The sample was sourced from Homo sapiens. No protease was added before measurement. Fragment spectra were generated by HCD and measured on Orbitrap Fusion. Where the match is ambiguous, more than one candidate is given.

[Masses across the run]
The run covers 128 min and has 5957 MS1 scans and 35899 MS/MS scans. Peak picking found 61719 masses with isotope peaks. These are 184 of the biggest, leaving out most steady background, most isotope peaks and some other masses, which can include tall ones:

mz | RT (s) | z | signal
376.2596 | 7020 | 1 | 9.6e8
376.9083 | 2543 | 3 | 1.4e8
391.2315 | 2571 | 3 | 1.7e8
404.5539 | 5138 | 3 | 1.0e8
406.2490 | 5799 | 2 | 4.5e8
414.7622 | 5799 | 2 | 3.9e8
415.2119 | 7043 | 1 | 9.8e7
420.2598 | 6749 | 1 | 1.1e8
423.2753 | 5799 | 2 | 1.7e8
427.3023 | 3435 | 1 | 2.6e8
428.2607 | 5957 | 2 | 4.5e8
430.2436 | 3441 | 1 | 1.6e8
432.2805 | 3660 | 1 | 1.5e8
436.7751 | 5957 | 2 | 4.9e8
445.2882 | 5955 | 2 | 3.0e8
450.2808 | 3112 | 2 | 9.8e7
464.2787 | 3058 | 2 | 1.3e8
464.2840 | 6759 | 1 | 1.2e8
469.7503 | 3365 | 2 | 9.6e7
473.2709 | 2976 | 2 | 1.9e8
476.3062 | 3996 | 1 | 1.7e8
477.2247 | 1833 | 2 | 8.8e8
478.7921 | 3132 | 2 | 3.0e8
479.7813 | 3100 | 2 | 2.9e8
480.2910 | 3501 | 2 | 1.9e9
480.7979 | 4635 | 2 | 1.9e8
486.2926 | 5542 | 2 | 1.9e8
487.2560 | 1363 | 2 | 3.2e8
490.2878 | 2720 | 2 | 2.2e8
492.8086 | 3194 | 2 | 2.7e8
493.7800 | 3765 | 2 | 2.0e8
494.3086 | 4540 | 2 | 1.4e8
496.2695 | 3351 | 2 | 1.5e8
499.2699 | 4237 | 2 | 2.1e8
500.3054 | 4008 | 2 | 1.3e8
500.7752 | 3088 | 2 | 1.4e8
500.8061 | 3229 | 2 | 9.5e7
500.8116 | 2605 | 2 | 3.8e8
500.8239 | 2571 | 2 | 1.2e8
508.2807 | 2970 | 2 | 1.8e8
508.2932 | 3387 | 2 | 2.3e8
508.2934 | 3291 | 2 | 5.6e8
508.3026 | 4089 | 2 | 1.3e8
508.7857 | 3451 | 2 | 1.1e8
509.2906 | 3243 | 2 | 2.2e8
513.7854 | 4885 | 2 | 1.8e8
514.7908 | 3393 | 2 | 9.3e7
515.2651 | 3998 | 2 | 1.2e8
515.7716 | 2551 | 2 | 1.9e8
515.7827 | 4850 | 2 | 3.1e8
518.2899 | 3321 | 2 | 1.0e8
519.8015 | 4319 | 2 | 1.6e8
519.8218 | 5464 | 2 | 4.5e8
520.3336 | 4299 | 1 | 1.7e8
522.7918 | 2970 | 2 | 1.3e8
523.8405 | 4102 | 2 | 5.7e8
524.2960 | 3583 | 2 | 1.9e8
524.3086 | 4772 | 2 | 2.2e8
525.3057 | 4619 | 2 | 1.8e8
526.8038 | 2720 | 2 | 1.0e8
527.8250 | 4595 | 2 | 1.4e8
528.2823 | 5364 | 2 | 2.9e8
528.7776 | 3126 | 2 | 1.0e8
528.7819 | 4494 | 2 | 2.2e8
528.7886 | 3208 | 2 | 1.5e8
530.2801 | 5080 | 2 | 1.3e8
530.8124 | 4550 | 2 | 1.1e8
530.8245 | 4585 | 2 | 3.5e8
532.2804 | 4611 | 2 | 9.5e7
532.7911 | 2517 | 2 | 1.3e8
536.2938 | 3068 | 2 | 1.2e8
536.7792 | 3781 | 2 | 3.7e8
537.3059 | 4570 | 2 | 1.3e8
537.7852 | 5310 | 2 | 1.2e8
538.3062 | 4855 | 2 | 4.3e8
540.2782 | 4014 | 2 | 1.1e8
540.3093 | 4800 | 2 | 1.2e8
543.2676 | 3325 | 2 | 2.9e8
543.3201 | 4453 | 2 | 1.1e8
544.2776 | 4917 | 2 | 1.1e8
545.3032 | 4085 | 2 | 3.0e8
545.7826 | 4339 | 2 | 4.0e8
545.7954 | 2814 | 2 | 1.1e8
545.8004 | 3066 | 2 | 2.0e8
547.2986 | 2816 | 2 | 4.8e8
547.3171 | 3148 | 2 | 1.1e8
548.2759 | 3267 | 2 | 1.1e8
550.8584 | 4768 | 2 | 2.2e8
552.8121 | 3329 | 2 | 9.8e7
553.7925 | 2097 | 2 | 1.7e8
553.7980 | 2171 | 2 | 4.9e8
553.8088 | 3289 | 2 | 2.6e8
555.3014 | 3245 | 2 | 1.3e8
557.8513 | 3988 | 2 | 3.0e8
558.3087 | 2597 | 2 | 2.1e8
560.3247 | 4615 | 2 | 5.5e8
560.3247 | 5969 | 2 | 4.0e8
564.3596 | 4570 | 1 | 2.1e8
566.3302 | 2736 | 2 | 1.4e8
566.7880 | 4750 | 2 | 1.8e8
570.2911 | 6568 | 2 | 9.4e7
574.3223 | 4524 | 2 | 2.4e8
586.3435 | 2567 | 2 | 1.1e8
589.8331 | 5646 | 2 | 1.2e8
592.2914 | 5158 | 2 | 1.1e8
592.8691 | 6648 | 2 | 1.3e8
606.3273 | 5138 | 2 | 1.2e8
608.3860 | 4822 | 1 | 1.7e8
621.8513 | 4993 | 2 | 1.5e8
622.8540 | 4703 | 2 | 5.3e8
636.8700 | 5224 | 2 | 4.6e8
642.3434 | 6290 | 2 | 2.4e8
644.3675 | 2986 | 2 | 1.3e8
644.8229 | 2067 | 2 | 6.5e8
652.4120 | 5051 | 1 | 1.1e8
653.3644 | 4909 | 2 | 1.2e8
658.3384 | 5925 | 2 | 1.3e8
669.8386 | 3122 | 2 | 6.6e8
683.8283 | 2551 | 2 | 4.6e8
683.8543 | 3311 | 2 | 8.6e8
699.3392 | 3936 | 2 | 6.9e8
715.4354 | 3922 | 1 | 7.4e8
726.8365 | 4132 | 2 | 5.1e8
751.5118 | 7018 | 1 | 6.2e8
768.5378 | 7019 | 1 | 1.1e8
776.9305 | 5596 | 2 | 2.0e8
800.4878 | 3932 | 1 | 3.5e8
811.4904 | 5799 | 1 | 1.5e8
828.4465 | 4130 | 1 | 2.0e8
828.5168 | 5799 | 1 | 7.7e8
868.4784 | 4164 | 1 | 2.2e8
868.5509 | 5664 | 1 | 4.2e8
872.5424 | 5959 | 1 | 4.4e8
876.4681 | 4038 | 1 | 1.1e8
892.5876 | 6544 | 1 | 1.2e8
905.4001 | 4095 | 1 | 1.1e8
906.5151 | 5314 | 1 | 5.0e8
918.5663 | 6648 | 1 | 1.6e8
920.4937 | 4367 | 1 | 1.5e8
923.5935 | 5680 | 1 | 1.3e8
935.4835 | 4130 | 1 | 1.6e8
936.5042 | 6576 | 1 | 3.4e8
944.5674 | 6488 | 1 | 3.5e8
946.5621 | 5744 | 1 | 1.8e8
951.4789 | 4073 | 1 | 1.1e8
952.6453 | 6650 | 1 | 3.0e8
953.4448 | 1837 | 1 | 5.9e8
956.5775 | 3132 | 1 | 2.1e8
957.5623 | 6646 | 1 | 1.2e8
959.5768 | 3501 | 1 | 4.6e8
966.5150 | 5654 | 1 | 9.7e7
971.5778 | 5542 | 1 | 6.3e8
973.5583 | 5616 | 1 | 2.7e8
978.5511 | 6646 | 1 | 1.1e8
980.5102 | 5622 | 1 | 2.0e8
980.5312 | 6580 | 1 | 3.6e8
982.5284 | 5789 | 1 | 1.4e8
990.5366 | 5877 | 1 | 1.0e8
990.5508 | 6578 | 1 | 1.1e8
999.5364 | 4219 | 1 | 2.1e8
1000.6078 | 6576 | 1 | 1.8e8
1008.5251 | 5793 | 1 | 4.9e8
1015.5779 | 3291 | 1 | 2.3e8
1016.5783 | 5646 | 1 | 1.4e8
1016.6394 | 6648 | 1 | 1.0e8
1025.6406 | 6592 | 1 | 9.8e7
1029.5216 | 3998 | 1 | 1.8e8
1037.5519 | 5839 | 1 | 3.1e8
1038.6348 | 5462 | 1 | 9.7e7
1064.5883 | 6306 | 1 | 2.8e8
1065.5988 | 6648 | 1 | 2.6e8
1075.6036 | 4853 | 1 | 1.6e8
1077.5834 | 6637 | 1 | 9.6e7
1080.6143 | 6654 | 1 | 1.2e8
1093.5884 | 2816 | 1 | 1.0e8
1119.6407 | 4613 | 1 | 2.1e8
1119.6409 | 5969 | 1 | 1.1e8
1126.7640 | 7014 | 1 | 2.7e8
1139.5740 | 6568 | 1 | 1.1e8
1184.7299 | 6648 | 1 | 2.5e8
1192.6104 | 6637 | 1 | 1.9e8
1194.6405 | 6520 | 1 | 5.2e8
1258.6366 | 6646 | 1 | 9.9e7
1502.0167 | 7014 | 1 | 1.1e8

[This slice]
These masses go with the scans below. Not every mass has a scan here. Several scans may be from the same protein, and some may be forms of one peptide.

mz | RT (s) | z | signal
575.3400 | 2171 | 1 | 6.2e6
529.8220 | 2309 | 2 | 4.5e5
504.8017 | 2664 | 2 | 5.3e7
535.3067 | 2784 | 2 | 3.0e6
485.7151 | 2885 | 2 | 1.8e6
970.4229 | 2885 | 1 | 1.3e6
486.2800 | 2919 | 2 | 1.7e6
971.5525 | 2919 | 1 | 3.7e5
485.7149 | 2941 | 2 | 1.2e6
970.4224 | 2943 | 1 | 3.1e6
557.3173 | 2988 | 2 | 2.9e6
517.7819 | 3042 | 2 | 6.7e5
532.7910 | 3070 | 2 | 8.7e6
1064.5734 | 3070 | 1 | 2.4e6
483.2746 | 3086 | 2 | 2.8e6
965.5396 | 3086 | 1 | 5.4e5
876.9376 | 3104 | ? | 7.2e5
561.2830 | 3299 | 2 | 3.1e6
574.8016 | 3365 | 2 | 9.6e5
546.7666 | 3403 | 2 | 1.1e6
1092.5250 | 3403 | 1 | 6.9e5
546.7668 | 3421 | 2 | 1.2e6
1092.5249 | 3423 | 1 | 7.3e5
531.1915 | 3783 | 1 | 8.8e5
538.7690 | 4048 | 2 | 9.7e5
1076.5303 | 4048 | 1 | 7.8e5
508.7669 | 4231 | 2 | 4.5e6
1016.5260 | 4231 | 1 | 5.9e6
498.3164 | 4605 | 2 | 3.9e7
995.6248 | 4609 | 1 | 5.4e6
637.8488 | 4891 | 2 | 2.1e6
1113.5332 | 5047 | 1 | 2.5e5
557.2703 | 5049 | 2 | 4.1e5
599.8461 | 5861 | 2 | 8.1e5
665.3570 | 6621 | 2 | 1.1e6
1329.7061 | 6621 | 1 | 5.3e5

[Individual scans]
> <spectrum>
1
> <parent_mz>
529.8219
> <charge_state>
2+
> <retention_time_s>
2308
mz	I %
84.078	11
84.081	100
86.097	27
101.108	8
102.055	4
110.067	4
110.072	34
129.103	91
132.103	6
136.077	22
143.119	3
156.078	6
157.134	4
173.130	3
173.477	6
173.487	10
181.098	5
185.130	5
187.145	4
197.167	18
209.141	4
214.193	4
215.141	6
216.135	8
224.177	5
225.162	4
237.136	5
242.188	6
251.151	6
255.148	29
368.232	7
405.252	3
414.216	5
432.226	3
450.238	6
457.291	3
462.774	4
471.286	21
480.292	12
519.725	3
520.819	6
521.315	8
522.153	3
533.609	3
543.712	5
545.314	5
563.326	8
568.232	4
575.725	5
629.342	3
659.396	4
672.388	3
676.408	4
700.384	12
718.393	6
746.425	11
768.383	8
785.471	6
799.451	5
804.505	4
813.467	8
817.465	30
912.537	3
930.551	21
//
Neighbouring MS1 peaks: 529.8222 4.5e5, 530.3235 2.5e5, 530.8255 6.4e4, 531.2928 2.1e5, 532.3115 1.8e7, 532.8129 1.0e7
Identified fragments:
y2	255.148
y3	368.232
y5	659.396
y6	746.425
y7	817.465
y8	930.551
b2	242.188
b7	804.505
b8 2+	471.286
y2-H2O	237.136
y7-H2O	799.451
y8-H2O	912.537
b2-H2O	224.177
b2-NH3	225.162
b8-NH3 2+	462.774
a1	101.108
a2	214.193
precursor-H2O 2+	520.819
precursor-NH3 2+	521.315
int KYL	405.252
int YLH	414.216
int ASKY	450.238
immonium K-NH3	84.081
immonium L/I	86.097
immonium H	110.072
immonium Y	136.077
Top hit: KLASKYLHV, secure, 98%

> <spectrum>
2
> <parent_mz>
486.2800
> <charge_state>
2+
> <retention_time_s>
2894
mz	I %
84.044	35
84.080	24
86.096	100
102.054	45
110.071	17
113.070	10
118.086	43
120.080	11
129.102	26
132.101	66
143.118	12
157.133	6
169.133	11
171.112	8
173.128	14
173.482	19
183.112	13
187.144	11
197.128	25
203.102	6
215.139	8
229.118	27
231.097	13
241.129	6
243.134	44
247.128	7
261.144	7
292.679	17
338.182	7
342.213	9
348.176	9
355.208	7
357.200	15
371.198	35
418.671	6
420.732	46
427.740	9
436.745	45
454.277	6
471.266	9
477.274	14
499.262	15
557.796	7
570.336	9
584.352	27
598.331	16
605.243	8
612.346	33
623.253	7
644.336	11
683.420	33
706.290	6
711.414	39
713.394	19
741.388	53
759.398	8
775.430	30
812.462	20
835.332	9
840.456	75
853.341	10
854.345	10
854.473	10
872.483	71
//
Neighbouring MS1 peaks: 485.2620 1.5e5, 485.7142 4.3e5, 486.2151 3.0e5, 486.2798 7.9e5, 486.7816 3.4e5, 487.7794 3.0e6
Identified fragments:
y1	132.101
y2	261.144
y7	775.430
y8	872.483
y8 2+	436.745
b2	197.128
b4	454.277
b6	598.331
b7	711.414
b8	840.456
b8 2+	420.732
y2-H2O	243.134
y8-H2O	854.473
y8-H2O 2+	427.740
a2	169.133
a6	570.336
a7	683.420
a8	812.462
precursor-H2O 2+	477.274
int PTR	355.208
int PTRGS	499.262
int PTRGSL	612.346
immonium E-H2O	84.044
immonium L/I	86.096
immonium E	102.054
Top hit: VPTRGSLEL, probable, 95%

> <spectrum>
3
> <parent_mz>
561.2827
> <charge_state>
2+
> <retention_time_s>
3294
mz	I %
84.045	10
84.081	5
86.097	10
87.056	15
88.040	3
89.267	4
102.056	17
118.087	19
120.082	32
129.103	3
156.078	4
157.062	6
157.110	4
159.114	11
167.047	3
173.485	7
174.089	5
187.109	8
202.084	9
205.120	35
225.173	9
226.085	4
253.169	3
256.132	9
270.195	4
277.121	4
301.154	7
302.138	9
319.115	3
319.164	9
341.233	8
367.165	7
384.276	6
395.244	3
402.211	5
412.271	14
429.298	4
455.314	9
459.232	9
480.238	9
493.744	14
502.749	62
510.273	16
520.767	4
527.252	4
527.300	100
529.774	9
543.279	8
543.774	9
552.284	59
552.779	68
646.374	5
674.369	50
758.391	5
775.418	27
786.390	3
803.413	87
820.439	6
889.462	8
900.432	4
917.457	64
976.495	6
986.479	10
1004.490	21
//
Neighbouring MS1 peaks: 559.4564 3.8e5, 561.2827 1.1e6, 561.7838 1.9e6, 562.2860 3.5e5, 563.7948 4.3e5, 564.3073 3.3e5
Identified fragments:
y1	118.087
y2	205.120
y3	319.164
b2	270.195
b3	341.233
b4	412.271
b5	527.300
b6	674.369
b7	803.413
b7 2+	402.211
b8	917.457
b8 2+	459.232
b9	1004.490
b9 2+	502.749
y2-H2O	187.109
y3-H2O	301.154
y3-NH3	302.138
b2-NH3	253.169
b4-NH3	395.244
b5-NH3	510.273
b7-NH3	786.390
b8-NH3	900.432
b9-H2O	986.479
b9-H2O 2+	493.744
a4	384.276
a6	646.374
a7	775.418
a8	889.462
a9	976.495
precursor-H2O 2+	552.284
precursor-NH3 2+	552.779
int NS-CO	174.089
int NS	202.084
int FE	277.121
immonium E-H2O	84.045
immonium L/I	86.097
immonium N	87.056
immonium D	88.040
immonium E	102.056
immonium F	120.082
Top hit: RLAADFENSV, secure, 99%

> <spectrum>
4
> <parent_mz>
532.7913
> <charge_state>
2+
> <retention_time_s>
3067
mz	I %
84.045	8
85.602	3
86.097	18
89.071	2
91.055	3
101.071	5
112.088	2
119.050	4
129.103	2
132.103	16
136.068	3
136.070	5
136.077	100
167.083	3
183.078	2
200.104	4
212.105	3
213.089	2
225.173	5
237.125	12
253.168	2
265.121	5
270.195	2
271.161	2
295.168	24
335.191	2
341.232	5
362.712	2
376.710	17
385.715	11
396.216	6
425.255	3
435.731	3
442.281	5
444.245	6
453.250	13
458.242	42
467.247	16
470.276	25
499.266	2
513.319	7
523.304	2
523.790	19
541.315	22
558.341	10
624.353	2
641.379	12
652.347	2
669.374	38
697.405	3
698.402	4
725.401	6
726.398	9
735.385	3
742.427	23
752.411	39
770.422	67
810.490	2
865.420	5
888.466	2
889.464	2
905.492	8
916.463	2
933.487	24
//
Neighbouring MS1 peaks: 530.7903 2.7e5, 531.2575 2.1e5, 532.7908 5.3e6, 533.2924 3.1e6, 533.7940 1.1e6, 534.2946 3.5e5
Identified fragments:
y1	132.103
y2	295.168
y3	396.216
b2	270.195
b3	341.232
b4	470.276
b5	541.315
b5 2+	271.161
b6	669.374
b6 2+	335.191
b7	770.422
b7 2+	385.715
b8	933.487
b8 2+	467.247
b2-NH3	253.168
b4-NH3	453.250
b5-H2O	523.304
b6-NH3	652.347
b7-H2O	752.411
b7-H2O 2+	376.710
b8-NH3	916.463
b8-H2O 2+	458.242
a4	442.281
a5	513.319
a6	641.379
a7	742.427
a8	905.492
precursor-H2O 2+	523.790
int AQ	200.104
int TY-CO	237.125
int TY	265.121
immonium E-H2O	84.045
immonium L/I	86.097
immonium Q	101.071
immonium R-NH3	112.088
immonium Y	136.077
Top hit: RLAEAQTYL, secure, 99%

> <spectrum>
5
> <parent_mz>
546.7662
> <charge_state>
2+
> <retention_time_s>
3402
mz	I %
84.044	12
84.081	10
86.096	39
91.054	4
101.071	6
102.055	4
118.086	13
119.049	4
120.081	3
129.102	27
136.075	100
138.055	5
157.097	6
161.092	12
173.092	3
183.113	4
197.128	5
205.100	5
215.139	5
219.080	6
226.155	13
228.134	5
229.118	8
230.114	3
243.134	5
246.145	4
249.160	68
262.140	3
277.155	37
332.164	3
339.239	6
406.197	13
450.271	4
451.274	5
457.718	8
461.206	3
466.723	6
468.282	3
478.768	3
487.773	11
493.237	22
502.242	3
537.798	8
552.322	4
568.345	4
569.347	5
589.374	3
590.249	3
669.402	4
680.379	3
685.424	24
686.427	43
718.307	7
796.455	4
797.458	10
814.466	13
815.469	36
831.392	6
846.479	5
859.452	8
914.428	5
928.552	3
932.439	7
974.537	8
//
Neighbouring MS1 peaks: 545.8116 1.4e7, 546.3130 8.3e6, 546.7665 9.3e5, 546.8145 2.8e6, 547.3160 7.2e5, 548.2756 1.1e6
Identified fragments:
y2	161.092
y3	262.140
b2	219.080
b3	332.164
b4	461.206
b5	590.249
b6	718.307
b7	831.392
b8	932.439
b8-H2O	914.428
immonium E-H2O	84.044
immonium L/I	86.096
immonium Q	101.071
immonium E	102.055
Top hit: AM(+15.99)LEEQLTAA, probable, 90%

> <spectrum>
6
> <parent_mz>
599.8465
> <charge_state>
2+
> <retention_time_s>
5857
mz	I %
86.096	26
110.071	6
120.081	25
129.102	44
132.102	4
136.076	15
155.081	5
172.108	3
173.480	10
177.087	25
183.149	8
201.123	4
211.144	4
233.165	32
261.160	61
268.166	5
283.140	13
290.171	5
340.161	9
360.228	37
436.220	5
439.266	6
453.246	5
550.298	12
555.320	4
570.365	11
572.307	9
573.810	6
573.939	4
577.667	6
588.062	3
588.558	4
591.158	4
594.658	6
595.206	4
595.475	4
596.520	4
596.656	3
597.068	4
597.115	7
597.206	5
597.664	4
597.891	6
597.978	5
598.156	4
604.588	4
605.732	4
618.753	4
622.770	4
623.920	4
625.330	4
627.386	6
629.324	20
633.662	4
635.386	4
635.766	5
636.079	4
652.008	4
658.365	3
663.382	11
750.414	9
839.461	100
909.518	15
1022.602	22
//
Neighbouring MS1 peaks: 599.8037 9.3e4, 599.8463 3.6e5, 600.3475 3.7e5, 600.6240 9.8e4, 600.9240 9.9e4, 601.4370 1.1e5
Identified fragments:
y2	177.087
y3	290.171
y6	572.307
y7	629.324
y9	839.461
b2	261.160
b3	360.228
b5	570.365
b6	627.386
b9	909.518
b10	1022.602
b4-H2O	439.266
a2	233.165
int GP	155.081
int PL-CO	183.149
int IS	201.123
int PL	211.144
int PLG	268.166
int PGQ	283.140
int GPGQ	340.161
int PLGPGQ	550.298
immonium L/I	86.096
immonium F	120.081
Top hit: FLVPLGPGQISA, probable, 95%

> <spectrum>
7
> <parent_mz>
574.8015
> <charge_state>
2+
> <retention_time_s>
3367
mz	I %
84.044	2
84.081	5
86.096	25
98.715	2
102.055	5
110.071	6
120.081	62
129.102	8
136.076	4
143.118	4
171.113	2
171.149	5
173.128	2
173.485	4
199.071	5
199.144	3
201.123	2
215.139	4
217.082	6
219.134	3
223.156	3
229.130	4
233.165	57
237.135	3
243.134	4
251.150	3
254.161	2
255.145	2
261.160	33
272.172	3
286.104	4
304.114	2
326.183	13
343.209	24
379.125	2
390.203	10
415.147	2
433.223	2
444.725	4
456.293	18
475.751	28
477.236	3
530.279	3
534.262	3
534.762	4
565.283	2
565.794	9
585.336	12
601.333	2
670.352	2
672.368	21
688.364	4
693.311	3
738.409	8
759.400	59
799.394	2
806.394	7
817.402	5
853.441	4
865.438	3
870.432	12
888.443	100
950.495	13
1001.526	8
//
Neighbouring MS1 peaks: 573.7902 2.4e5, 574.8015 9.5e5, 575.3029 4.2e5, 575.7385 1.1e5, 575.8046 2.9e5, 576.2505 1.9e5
Identified fragments:
y3	343.209
y4	456.293
y5	585.336
y6	672.368
y7	759.400
y8	888.443
y8 2+	444.725
y9	1001.526
b2	261.160
b3	390.203
b4	477.236
b6	693.311
b7	806.394
b9 2+	530.279
y2-NH3	229.130
y3-NH3	326.183
y8-H2O	870.432
a2	233.165
precursor-H2O 2+	565.794
int ES-H2O	199.071
int LE-CO	215.139
int ES	217.082
int LE	243.134
int PR	254.161
int ESS-H2O	286.104
int ESS	304.114
immonium E-H2O	84.044
immonium L/I	86.096
immonium E	102.055
immonium F	120.081
Top hit: FLESSELPRA, secure, 99%

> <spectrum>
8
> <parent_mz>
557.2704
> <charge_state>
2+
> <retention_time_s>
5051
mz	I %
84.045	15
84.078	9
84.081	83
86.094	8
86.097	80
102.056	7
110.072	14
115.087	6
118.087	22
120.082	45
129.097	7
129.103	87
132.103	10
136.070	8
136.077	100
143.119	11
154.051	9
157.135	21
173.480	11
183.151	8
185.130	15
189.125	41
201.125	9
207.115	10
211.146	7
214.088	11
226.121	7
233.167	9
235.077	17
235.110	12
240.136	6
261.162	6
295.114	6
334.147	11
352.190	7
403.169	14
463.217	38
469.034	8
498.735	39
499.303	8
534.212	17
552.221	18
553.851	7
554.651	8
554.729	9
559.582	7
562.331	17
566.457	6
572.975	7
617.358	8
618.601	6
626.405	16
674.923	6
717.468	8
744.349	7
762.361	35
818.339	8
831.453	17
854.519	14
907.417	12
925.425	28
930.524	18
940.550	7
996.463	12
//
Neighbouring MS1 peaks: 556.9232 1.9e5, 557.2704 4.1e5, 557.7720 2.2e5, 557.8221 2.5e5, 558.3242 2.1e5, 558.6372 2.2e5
Identified fragments:
y1	118.087
y2	189.125
y3	352.190
y5	562.331
b2	235.077
b3	334.147
b5	552.221
b7	762.361
b8	925.425
b9	996.463
b4-H2O	403.169
b5-H2O	534.212
b7-H2O	744.349
b8-H2O	907.417
immonium L/I	86.097
immonium Y	136.077
Top hit: SM(+15.99)VSMPLYAV, secure, 99%

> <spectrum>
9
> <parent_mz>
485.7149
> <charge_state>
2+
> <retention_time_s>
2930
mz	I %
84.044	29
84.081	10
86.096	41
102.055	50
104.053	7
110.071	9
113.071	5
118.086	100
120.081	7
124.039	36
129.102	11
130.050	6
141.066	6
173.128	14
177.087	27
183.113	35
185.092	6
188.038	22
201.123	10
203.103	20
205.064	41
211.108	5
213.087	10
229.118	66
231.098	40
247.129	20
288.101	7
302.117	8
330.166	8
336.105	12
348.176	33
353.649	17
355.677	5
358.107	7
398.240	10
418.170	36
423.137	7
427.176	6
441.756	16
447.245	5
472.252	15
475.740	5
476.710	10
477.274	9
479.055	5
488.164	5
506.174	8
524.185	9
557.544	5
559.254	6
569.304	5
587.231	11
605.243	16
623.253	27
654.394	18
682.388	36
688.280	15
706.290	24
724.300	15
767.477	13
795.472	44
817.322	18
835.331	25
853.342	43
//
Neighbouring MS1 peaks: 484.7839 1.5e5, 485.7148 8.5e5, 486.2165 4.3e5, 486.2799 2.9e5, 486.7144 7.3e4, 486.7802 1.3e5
Identified fragments:
y1	118.086
y2	247.129
y3	348.176
y4	447.245
b2	205.064
b3	336.105
b4	423.137
b5	524.185
b6	623.253
b7	724.300
b8	853.342
y2-H2O	229.118
y3-H2O	330.166
b2-CH4SO	141.066
b5-H2O	506.174
b6-CH4SO	559.254
b6-H2O	605.243
b7-H2O	706.290
b8-H2O	835.331
precursor-H2O 2+	476.710
immonium E-H2O	84.044
immonium E	102.055
immonium M	104.053
Top hit: GM(+15.99)MSTVTEV, secure, 98%

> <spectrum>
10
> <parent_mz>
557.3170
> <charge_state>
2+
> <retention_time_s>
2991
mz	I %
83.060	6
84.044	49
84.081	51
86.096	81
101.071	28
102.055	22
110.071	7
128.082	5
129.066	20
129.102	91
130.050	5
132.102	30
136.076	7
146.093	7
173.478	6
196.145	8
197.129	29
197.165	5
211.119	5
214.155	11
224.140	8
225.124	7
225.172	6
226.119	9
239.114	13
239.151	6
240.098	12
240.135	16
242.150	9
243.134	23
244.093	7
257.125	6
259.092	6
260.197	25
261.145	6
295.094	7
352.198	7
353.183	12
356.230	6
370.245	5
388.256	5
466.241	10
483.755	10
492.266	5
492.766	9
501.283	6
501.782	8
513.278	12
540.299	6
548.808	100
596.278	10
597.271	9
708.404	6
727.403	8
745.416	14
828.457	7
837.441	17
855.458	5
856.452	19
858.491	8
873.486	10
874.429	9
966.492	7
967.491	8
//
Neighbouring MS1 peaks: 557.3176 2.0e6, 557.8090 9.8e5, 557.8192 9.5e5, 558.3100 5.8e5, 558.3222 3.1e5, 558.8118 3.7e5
Identified fragments:
y1	132.102
y2	260.197
y3	388.256
b2	242.150
y3-H2O	370.245
y6-NH3	727.403
y7-NH3	855.458
b2-H2O	224.140
b2-NH3	225.124
b3-H2O	352.198
b3-NH3	353.183
b4-H2O	466.241
b5-NH3	596.278
a1	101.071
a2	214.155
precursor-NH3 2+	548.808
immonium E-H2O	84.044
immonium K-NH3	84.081
immonium L/I	86.096
immonium E	102.055
Top hit: QLQNEIQKL, secure, 98%

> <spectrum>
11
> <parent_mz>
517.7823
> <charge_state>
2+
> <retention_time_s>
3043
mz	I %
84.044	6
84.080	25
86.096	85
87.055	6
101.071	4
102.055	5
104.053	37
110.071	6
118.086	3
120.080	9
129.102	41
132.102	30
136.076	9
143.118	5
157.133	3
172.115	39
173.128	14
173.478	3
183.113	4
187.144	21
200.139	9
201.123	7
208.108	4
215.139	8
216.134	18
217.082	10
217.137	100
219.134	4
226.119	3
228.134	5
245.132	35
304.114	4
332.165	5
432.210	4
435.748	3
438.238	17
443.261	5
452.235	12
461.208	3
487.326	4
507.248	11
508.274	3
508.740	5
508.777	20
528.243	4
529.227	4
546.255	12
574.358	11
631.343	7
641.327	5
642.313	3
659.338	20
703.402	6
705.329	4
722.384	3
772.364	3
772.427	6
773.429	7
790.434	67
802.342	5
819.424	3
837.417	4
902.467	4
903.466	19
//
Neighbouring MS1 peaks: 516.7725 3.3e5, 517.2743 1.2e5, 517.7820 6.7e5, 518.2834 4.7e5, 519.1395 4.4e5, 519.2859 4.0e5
Identified fragments:
y1	132.102
y4	487.326
y5	574.358
y6	703.402
y7	790.434
b2	245.132
b3	332.165
b4	461.208
b8	903.466
b8 2+	452.235
y7-H2O	772.427
y8-H2O 2+	443.261
b7-H2O	772.364
a2	217.137
precursor-H2O 2+	508.777
int LS-CO	173.128
int LS-H2O	183.113
int NI-CO	200.139
int LS	201.123
int SK	216.134
int SE	217.082
int NI	228.134
int SES	304.114
int SESK	432.210
immonium E-H2O	84.044
immonium K-NH3	84.080
immonium L/I	86.096
immonium N	87.055
immonium E	102.055
immonium M	104.053
Top hit: MLSESKNIL, secure, 99%

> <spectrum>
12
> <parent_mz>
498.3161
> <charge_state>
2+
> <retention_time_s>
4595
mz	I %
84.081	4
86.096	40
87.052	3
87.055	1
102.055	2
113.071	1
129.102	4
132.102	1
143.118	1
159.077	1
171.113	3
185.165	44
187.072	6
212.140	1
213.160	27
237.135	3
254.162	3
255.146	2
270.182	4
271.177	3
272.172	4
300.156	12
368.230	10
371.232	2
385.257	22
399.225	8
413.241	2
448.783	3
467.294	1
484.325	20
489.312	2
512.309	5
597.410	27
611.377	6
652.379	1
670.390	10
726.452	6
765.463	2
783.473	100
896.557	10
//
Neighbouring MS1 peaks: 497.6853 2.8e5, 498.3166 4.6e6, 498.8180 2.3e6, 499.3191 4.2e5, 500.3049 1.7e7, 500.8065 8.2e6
Identified fragments:
y1	132.102
y3	385.257
y4	484.325
y5	597.410
y6	726.452
y7	783.473
y8	896.557
y8 2+	448.783
b2	213.160
b3	270.182
b4	399.225
b5	512.309
b6	611.377
y2-NH3	271.177
y3-NH3	368.230
y4-NH3	467.294
y7-H2O	765.463
a2	185.165
a4	371.232
precursor-H2O 2+	489.312
int LG-CO	143.118
int GE-CO	159.077
int LG	171.113
int GE	187.072
int PR	254.162
int LGE	300.156
int LGEL	413.241
immonium L/I	86.096
immonium E	102.055
Top hit: VLGELVPRL, secure, 99%

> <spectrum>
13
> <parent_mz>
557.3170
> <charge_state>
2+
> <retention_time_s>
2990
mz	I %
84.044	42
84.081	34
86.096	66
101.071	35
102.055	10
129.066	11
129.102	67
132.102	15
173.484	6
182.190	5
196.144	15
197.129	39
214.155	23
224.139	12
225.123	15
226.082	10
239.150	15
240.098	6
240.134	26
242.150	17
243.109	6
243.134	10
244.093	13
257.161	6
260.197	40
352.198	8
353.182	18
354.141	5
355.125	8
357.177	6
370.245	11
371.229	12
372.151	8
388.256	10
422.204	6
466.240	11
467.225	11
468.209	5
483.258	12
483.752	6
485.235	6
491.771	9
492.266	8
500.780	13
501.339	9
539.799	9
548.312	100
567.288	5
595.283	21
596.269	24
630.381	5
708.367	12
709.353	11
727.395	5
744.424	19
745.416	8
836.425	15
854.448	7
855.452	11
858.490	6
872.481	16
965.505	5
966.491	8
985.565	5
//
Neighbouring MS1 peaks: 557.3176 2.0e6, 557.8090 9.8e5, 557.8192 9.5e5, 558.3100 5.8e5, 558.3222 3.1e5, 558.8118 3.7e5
Same precursor as scan 10 and at about the same time. Recurring here: scan 10's b2, y1, y2 and y3.
Identified fragments:
y1	132.102
y2	260.197
y3	388.256
y4	501.339
y5	630.381
y6	744.424
y7	872.481
y8	985.565
b2	242.150
b8 2+	491.771
y3-H2O	370.245
y3-NH3	371.229
y6-NH3	727.395
y7-NH3	855.452
b2-H2O	224.139
b2-NH3	225.123
b3-H2O	352.198
b3-NH3	353.182
b4-H2O	466.240
b4-NH3	467.225
b5-H2O	595.283
b5-NH3	596.269
b6-H2O	708.367
b6-NH3	709.353
b7-H2O	836.425
b8-NH3	965.505
b8-NH3 2+	483.258
a1	101.071
a2	214.155
precursor-H2O 2+	548.312
int NE-H2O	226.082
int QN	243.109
int EI	243.134
int NE	244.093
int QK	257.161
int QNE-H2O	354.141
int NEI	357.177
int QNE	372.151
int LQNE	485.235
immonium E-H2O	84.044
immonium K-NH3	84.081
immonium L/I	86.096
immonium E	102.055
Top hit: QLQNEIQKL, secure, 99%

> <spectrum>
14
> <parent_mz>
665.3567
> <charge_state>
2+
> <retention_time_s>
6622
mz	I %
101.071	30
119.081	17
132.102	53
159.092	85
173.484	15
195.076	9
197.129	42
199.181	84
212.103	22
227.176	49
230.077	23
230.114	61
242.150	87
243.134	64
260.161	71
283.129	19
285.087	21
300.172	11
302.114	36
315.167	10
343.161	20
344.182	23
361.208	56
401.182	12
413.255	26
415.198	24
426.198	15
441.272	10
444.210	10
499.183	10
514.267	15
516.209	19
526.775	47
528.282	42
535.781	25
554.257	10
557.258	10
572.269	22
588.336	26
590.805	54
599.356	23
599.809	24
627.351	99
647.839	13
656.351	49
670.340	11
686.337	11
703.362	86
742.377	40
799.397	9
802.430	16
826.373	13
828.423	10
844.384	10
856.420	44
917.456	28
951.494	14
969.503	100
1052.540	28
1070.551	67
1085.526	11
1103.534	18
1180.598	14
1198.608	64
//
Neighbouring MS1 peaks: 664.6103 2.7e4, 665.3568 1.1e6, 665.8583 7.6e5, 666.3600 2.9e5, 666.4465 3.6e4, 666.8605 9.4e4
Identified fragments:
y1	132.102
y2	260.161
y3	361.208
y6	588.336
y7	703.362
y8	802.430
y9	917.456
y10	1103.534
b2	227.176
b3	413.255
b4	528.282
b5	627.351
b6	742.377
b7	799.397
b8	856.420
b9	969.503
b10	1070.551
b11	1198.608
y2-H2O	242.150
y2-NH3	243.134
y3-NH3	344.182
y7-NH3	686.337
y10-H2O	1085.526
b9-H2O	951.494
b10-H2O	1052.540
b11-H2O	1180.598
a2	199.181
a5	599.356
a8	828.423
precursor-H2O 2+	656.351
int TQ-H2O	212.103
int DGG	230.077
int TQ	230.114
int LW	300.172
int WD	302.114
int DGGL	343.161
int WDV	401.182
int LWD	415.198
int LWDV	514.267
int WDVD	516.209
immonium Q	101.071
immonium W	159.092
Top hit: LLWDVDGGLTQI, secure, 99%

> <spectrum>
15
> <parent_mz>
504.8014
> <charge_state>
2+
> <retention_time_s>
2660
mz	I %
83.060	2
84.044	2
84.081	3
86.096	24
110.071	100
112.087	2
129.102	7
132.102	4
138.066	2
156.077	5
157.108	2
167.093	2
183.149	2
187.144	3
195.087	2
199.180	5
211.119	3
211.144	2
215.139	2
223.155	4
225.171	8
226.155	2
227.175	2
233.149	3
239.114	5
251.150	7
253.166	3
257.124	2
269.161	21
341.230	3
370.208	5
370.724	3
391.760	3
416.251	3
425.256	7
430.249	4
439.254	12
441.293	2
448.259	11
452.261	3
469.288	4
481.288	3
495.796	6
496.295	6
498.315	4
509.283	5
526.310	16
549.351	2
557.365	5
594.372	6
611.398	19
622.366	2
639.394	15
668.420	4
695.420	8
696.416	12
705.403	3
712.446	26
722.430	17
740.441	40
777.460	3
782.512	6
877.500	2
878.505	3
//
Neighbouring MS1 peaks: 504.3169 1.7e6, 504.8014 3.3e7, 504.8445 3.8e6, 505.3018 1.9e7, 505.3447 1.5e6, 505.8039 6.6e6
Identified fragments:
y1	132.102
y2	269.161
y3	370.208
b3	341.230
b4	469.288
b5	526.310
b6	639.394
b7	740.441
b7 2+	370.724
b8	877.500
b8 2+	439.254
y2-H2O	251.150
b2-NH3	253.166
b4-NH3	452.261
b5-NH3	509.283
b6-NH3	622.366
b7-H2O	722.430
b8-H2O 2+	430.249
a4	441.293
a5	498.315
a6	611.398
a7	712.446
precursor-H2O 2+	495.796
int LT-CO	187.144
int TH-CO	211.119
int LT	215.139
int TH	239.114
int AQG	257.124
immonium Q-NH3	84.044
immonium L/I	86.096
immonium H	110.071
immonium R-NH3	112.087
precursor-H2O 2+ isotope	496.295
b8 isotope	878.505
Top hit: RLAQGLTHL, secure, 99%

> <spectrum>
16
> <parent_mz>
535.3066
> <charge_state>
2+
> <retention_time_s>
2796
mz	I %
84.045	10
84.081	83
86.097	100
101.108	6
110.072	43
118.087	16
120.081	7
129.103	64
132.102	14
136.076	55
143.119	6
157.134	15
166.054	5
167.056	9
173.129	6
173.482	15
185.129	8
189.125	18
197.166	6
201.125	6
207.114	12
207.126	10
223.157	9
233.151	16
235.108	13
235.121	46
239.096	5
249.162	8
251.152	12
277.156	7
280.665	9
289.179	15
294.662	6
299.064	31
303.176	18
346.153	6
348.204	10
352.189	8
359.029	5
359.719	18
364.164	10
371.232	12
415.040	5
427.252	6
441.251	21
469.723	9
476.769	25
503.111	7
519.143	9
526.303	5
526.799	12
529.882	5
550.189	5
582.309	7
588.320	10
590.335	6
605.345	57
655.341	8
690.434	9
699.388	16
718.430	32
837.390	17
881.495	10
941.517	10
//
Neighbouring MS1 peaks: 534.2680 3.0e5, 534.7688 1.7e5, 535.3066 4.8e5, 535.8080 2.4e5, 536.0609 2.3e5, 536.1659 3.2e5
Identified fragments:
y1	118.087
y2	189.125
y3	352.189
y6	699.388
y8	941.517
b3	371.232
b5	605.345
b5 2+	303.176
b6	718.430
b6 2+	359.719
b7	881.495
b7 2+	441.251
b8 2+	476.769
b5-NH3	588.320
b5-NH3 2+	294.662
a1	101.108
a6	690.434
precursor-H2O 2+	526.303
precursor-NH3 2+	526.799
int YA-CO	207.114
int PH-CO	207.126
int HI-CO	223.157
int YA	235.108
int PH	235.121
int IY-CO	249.162
int HI	251.152
int IY	277.156
int EPH-H2O	346.153
int PHI	348.204
int EPH	364.164
int PHIYA	582.309
immonium E-H2O	84.045
immonium K-NH3	84.081
immonium L/I	86.097
immonium H	110.072
immonium Y	136.076
Top hit: KLEPHIYAV, secure, 99%

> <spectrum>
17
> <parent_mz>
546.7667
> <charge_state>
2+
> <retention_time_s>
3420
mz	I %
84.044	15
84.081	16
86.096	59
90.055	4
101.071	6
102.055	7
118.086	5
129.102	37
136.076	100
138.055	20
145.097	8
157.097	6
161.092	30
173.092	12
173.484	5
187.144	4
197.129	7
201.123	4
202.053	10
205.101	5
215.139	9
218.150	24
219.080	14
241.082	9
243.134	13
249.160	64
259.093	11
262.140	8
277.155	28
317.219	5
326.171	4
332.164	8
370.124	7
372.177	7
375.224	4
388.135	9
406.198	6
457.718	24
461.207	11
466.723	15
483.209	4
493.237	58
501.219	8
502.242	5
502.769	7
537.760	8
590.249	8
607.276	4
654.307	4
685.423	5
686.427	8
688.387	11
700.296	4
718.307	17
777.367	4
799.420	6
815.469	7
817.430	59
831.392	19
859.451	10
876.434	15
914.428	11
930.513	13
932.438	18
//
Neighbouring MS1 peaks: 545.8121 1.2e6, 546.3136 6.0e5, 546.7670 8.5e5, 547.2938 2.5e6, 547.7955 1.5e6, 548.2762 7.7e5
Same precursor as scan 5 and at about the same time. Shared peaks include that scan's b3, b4, b5, b6, b7, b8, y2 and y3.
Identified fragments:
y1	90.055
y2	161.092
y3	262.140
y4	375.224
b2	219.080
b3	332.164
b4	461.207
b5	590.249
b6	718.307
b7	831.392
b8	932.438
b6-CH4SO	654.307
b6-H2O	700.296
b8-H2O	914.428
precursor-H2O 2+	537.760
int LEE	372.177
immonium E-H2O	84.044
immonium L/I	86.096
immonium Q	101.071
immonium E	102.055
Top hit: AM(+15.99)LEEQLTAA, secure, 99%
Looks chimeric with: YLEEELVKA (2+, m/z 547.29): y2 218.150, b2 277.155, y3 317.219, b3 406.198, y6 688.387, b6 777.367, y7 817.430, b7 876.434, y8 930.513

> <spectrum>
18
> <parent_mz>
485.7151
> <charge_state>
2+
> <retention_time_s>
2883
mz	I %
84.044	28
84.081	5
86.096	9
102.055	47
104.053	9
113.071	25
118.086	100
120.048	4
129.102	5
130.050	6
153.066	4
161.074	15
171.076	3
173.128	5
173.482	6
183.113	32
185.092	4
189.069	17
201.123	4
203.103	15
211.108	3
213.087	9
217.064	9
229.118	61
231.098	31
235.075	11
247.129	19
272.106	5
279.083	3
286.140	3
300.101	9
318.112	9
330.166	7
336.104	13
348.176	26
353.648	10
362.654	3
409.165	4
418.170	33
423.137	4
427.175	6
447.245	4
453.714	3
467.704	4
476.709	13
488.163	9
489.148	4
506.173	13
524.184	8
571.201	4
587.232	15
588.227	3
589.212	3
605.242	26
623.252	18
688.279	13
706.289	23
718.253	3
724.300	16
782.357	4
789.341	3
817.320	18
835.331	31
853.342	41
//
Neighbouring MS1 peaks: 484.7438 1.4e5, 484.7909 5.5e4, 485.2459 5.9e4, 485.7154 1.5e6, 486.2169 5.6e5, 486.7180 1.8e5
Same precursor as scan 9. A modification may sit on another residue here, which would move the fragments between the two sites. Shared peaks include that scan's b5, b6, b7, b8, y1, y2, y3 and y4.
Identified fragments:
y1	118.086
y2	247.129
y3	348.176
y4	447.245
y7	782.357
b2	189.069
b3	336.104
b4	423.137
b5	524.184
b6	623.252
b7	724.300
b8	853.342
y2-H2O	229.118
y3-H2O	330.166
b3-CH4SO	272.106
b5-H2O	506.173
b6-H2O	605.242
b7-H2O	706.289
b8-CH4SO	789.341
b8-H2O	835.331
a2	161.074
precursor-CH4SO 2+	453.714
precursor-H2O 2+	476.709
int TV-CO	173.128
int TV-H2O	183.113
int TV	201.123
int TE-CO	203.103
int TE-H2O	213.087
int M(+15.99)S-H2O	217.064
int TE	231.098
int M(+15.99)S	235.075
int MM(+15.99)	279.083
immonium E-H2O	84.044
immonium E	102.055
immonium M	104.053
Top hit: GMM(+15.99)STVTEV, secure, 98%

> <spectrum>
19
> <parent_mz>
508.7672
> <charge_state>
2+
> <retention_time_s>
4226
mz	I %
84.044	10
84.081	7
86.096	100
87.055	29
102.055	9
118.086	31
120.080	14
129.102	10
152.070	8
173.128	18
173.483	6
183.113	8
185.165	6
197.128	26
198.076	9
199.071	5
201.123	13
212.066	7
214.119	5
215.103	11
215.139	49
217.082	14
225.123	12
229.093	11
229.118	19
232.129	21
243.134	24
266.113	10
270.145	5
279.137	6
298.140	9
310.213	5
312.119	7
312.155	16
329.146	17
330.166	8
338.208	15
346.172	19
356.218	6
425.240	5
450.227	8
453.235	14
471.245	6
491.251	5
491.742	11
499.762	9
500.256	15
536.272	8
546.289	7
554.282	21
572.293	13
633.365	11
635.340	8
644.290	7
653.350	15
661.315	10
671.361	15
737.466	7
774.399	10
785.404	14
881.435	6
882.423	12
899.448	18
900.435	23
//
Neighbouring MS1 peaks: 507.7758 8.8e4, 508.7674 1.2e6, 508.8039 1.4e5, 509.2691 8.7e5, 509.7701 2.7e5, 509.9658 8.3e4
Identified fragments:
y1	118.086
y2	232.129
y3	346.172
y5	546.289
y6	661.315
y7	774.399
b2	243.134
b3	356.218
b4	471.245
b5	572.293
b6	671.361
b7	785.404
b8	899.448
y2-H2O	214.119
y2-NH3	215.103
y3-NH3	329.146
y6-NH3	644.290
b2-H2O	225.123
b3-H2O	338.208
b4-H2O	453.235
b5-H2O	554.282
b6-H2O	653.350
b8-H2O	881.435
b8-NH3	882.423
a1	102.055
a2	215.139
precursor-H2O 2+	499.762
precursor-NH3 2+	500.256
int TV-CO	173.128
int TV-H2O	183.113
int DT-H2O	199.071
int TV	201.123
int DT	217.082
int NN	229.093
int LD	229.118
int LDT-H2O	312.155
int LDT	330.166
immonium E-H2O	84.044
immonium L/I	86.096
immonium N	87.055
Top hit: ELLDTVNNV, secure, 99%

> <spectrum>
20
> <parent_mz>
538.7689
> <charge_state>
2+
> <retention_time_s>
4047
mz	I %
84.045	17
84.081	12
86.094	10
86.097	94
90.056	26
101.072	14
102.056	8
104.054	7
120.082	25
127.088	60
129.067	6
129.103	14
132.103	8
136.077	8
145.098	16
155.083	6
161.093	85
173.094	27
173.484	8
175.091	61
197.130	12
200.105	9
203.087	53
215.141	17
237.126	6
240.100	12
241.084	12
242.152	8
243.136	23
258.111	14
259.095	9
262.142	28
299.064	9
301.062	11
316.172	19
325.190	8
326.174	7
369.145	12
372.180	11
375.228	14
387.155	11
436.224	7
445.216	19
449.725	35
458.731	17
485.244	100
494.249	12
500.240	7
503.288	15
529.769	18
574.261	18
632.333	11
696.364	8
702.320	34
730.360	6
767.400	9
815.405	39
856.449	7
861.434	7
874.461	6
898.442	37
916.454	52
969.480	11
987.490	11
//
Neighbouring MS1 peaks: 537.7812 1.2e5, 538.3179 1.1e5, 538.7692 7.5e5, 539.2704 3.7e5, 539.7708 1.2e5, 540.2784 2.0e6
Relative to scan 5, this peptide measures about 15.99 Da lighter. Shared peaks include scan 5's y2 and y3. Shifted by that mass: scan 5's b2 to 203.087, b3 to 316.172, b4 to 445.216, b5 to 574.261, b6 to 702.320.
Identified fragments:
y1	90.056
y2	161.093
y3	262.142
y4	375.228
y5	503.288
y6	632.333
y8	874.461
b2	203.087
b3	316.172
b4	445.216
b5	574.261
b6	702.320
b7	815.405
b8	916.454
b9	987.490
y8-H2O	856.449
b8-H2O	898.442
b9-H2O	969.480
a2	175.091
precursor-H2O 2+	529.769
int TA-CO	145.098
int TA-H2O	155.083
int TA	173.094
int LT-H2O	197.130
int LT	215.141
int EQ-H2O	240.100
int EE-H2O	241.084
int QL	242.152
int LE	243.136
int EQ	258.111
int EE	259.095
int EEQ-H2O	369.145
int LEE	372.180
int EEQ	387.155
int LEEQ	500.240
immonium E-H2O	84.045
immonium L/I	86.097
immonium Q	101.072
immonium E	102.056
immonium M	104.054
Top hit: AMLEEQLTAA, secure, 99%

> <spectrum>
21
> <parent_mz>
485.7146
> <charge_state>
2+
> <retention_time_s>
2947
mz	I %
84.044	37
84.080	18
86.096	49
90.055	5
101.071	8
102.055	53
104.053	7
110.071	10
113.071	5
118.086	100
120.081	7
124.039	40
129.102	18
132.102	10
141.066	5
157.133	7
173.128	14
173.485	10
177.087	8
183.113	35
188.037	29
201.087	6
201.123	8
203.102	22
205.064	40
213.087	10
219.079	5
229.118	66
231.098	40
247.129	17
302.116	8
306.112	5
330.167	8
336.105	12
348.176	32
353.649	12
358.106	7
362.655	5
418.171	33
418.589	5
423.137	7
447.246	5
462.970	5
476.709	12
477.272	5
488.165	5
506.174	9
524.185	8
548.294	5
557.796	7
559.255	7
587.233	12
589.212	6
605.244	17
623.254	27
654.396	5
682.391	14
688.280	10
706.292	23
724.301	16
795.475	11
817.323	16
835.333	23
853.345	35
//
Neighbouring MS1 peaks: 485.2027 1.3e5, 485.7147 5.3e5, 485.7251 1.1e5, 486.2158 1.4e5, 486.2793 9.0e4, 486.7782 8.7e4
Same precursor as scan 9 and at about the same time. The peaks in common include that scan's b5, b6, b7, b8, y1, y2, y3 and y4.
Identified fragments:
y1	118.086
y2	247.129
y3	348.176
y4	447.246
y5	548.294
b2	205.064
b3	336.105
b4	423.137
b5	524.185
b6	623.254
b7	724.301
b8	853.345
y2-H2O	229.118
y3-H2O	330.167
b2-CH4SO	141.066
b5-H2O	506.174
b6-CH4SO	559.255
b6-H2O	605.244
b7-H2O	706.292
b8-H2O	835.333
precursor-H2O 2+	476.709
int TV-CO	173.128
int TV-H2O	183.113
int TV	201.123
int TE-CO	203.102
int TE-H2O	213.087
int MS	219.079
int TE	231.098
immonium E-H2O	84.044
immonium E	102.055
immonium M	104.053
Top hit: GM(+15.99)MSTVTEV, secure, 98%

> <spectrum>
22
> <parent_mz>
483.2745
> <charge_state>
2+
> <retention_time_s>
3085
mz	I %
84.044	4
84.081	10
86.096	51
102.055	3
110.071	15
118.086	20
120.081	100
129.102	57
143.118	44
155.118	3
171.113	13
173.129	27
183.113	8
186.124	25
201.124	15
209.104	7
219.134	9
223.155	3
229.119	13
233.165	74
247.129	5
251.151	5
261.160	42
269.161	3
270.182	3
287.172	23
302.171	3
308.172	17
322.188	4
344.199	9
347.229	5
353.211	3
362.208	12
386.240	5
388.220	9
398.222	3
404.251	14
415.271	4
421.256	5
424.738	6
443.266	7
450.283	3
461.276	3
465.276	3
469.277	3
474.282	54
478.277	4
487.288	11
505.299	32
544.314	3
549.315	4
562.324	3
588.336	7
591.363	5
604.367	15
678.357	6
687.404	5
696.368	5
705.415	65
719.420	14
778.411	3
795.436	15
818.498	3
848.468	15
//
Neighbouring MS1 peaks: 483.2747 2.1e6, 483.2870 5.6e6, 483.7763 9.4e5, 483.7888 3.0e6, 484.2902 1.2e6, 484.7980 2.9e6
Identified fragments:
y1	118.086
y2	247.129
y6	696.368
y7	795.436
y7 2+	398.222
b2	171.113
b3	270.182
b5	478.277
b6	591.363
b7	719.420
b8	848.468
b8 2+	424.738
y2-H2O	229.119
y6-H2O	678.357
y7-NH3	778.411
a2	143.118
a5	450.283
int VAH	308.172
int AHI	322.188
int IVAH	421.256
immonium E-H2O	84.044
immonium L/I	86.096
immonium E	102.055
immonium H	110.071
Top hit: GIVAHIQEV, secure, 99%
Looks chimeric with: FLTVTGKTV (2+, m/z 483.29): y2 219.134, b2 261.160, y3 347.229, b3 362.208, y4 404.251, b4 461.276, y5 505.299, b5 562.324, y6 604.367, y7 705.415, y8 818.498

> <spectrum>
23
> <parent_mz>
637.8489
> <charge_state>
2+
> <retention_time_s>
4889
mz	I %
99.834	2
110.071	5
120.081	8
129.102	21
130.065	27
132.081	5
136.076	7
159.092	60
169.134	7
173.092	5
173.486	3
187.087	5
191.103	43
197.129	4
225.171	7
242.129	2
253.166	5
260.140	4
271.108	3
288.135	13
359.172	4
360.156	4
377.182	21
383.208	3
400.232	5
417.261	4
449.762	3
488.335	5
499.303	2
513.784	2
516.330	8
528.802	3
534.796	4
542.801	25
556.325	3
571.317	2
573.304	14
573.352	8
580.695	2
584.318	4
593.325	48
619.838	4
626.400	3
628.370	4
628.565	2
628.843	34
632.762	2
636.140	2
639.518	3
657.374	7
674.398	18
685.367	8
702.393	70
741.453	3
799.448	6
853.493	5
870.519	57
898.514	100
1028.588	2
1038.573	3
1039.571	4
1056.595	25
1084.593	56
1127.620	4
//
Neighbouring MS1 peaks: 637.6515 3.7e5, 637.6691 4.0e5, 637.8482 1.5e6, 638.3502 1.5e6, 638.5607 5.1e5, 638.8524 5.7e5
Identified fragments:
y2	191.103
y3	377.182
y5	573.304
b3	417.261
b4	516.330
b5	573.352
b6	702.393
b7	799.448
b7 2+	400.232
b8	898.514
b8 2+	449.762
b9	1084.593
b9 2+	542.801
b10 2+	593.325
y2-H2O	173.092
y3-H2O	359.172
b2-NH3	253.166
b4-NH3	499.303
b5-NH3	556.325
b6-NH3	685.367
b10-H2O 2+	584.318
a4	488.335
a6	674.398
a8	870.519
a9	1056.595
precursor-H2O 2+	628.843
int PV-CO	169.134
int PV	197.129
int WT-CO	260.140
int WT	288.135
int PVW	383.208
immonium F	120.081
immonium W	159.092
Top hit: RLFVGEPVWTA, secure, 99%

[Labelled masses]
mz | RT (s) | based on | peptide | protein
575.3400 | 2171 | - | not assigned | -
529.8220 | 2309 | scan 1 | KLASKYLHV | SNX2
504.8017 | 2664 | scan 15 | RLAQGLTHL | PSMD2
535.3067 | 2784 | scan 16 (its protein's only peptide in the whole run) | KLEPHIYAV | MYO9A (rests on one peptide)
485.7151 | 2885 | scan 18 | GMM(+15.99)STVTEV | ECPAS
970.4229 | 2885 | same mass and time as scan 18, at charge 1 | GMM(+15.99)STVTEV | ECPAS
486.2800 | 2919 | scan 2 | VPTRGSLEL | IMP3
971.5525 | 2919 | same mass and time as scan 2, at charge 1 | VPTRGSLEL | IMP3
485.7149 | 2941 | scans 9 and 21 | GM(+15.99)MSTVTEV | ECPAS
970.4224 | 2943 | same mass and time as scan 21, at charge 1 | GM(+15.99)MSTVTEV | ECPAS
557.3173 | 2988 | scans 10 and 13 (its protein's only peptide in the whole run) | QLQNEIQKL | GBP3 (rests on one peptide)
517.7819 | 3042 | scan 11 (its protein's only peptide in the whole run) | MLSESKNIL | ASDURF (rests on one peptide)
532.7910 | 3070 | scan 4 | RLAEAQTYL | IFIT1 (or a close relative)
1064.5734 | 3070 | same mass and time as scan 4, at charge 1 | RLAEAQTYL | IFIT1 (or a close relative)
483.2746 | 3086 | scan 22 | GIVAHIQEV | CCDC88C
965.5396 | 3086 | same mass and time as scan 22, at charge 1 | GIVAHIQEV | CCDC88C
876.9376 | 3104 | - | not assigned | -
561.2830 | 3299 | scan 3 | RLAADFENSV | IFIT1
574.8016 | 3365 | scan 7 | FLESSELPRA | SNX2
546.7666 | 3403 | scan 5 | AM(+15.99)LEEQLTAA | CCDC88C
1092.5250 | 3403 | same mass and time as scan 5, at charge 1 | AM(+15.99)LEEQLTAA | CCDC88C
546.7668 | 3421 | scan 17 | AM(+15.99)LEEQLTAA | CCDC88C
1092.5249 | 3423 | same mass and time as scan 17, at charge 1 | AM(+15.99)LEEQLTAA | CCDC88C
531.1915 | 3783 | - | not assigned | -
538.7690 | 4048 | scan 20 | AMLEEQLTAA | CCDC88C
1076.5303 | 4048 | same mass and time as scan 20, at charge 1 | AMLEEQLTAA | CCDC88C
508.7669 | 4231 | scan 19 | ELLDTVNNV | PDCD10
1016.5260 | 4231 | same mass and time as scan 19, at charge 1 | ELLDTVNNV | PDCD10
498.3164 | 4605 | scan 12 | VLGELVPRL | ECPAS
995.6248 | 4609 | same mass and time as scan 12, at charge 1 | VLGELVPRL | ECPAS
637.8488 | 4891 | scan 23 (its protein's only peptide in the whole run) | RLFVGEPVWTA | ADI1 (rests on one peptide)
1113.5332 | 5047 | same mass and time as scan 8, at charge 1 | SM(+15.99)VSMPLYAV | PDCD10
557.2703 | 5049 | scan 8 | SM(+15.99)VSMPLYAV | PDCD10
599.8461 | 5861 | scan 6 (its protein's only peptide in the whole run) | FLVPLGPGQISA | LTBP3 (rests on one peptide)
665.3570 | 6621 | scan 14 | LLWDVDGGLTQI | PSMD2
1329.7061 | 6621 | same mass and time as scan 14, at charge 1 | LLWDVDGGLTQI | PSMD2

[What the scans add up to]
- Scans 1 and 7: 2 peptides of Sorting nexin-2 (SNX2, O60749). These scans cover residues 193-201 and 261-270 of its 519 residues.
- Scans 3 and 4: 2 peptides of Antiviral innate immune response effector IFIT1 (IFIT1, P09914). These scans cover residues 110-118 and 465-474 of its 478 residues. 1 of the peptides could also come from a close relative.
- Scans 5, 17, 20 and 22: 2 peptides of Protein Daple (CCDC88C, Q9P219). These scans cover residues 154-162 and 364-373 of its 2028 residues.
- Scans 8 and 19: 2 peptides of Programmed cell death protein 10 (PDCD10, Q9BUL8). These scans cover residues 16-25 and 140-148 of its 212 residues.
- Scans 9, 12, 18 and 21: 2 peptides of Proteasome adapter and scaffold protein ECM29 (ECPAS, Q5VYK3). These scans cover residues 1262-1270 and 1355-1363 of its 1845 residues.
- Scans 14 and 15: 2 peptides of 26S proteasome non-ATPase regulatory subunit 2 (PSMD2, Q13200). These scans cover residues 418-429 and 763-771 of its 908 residues.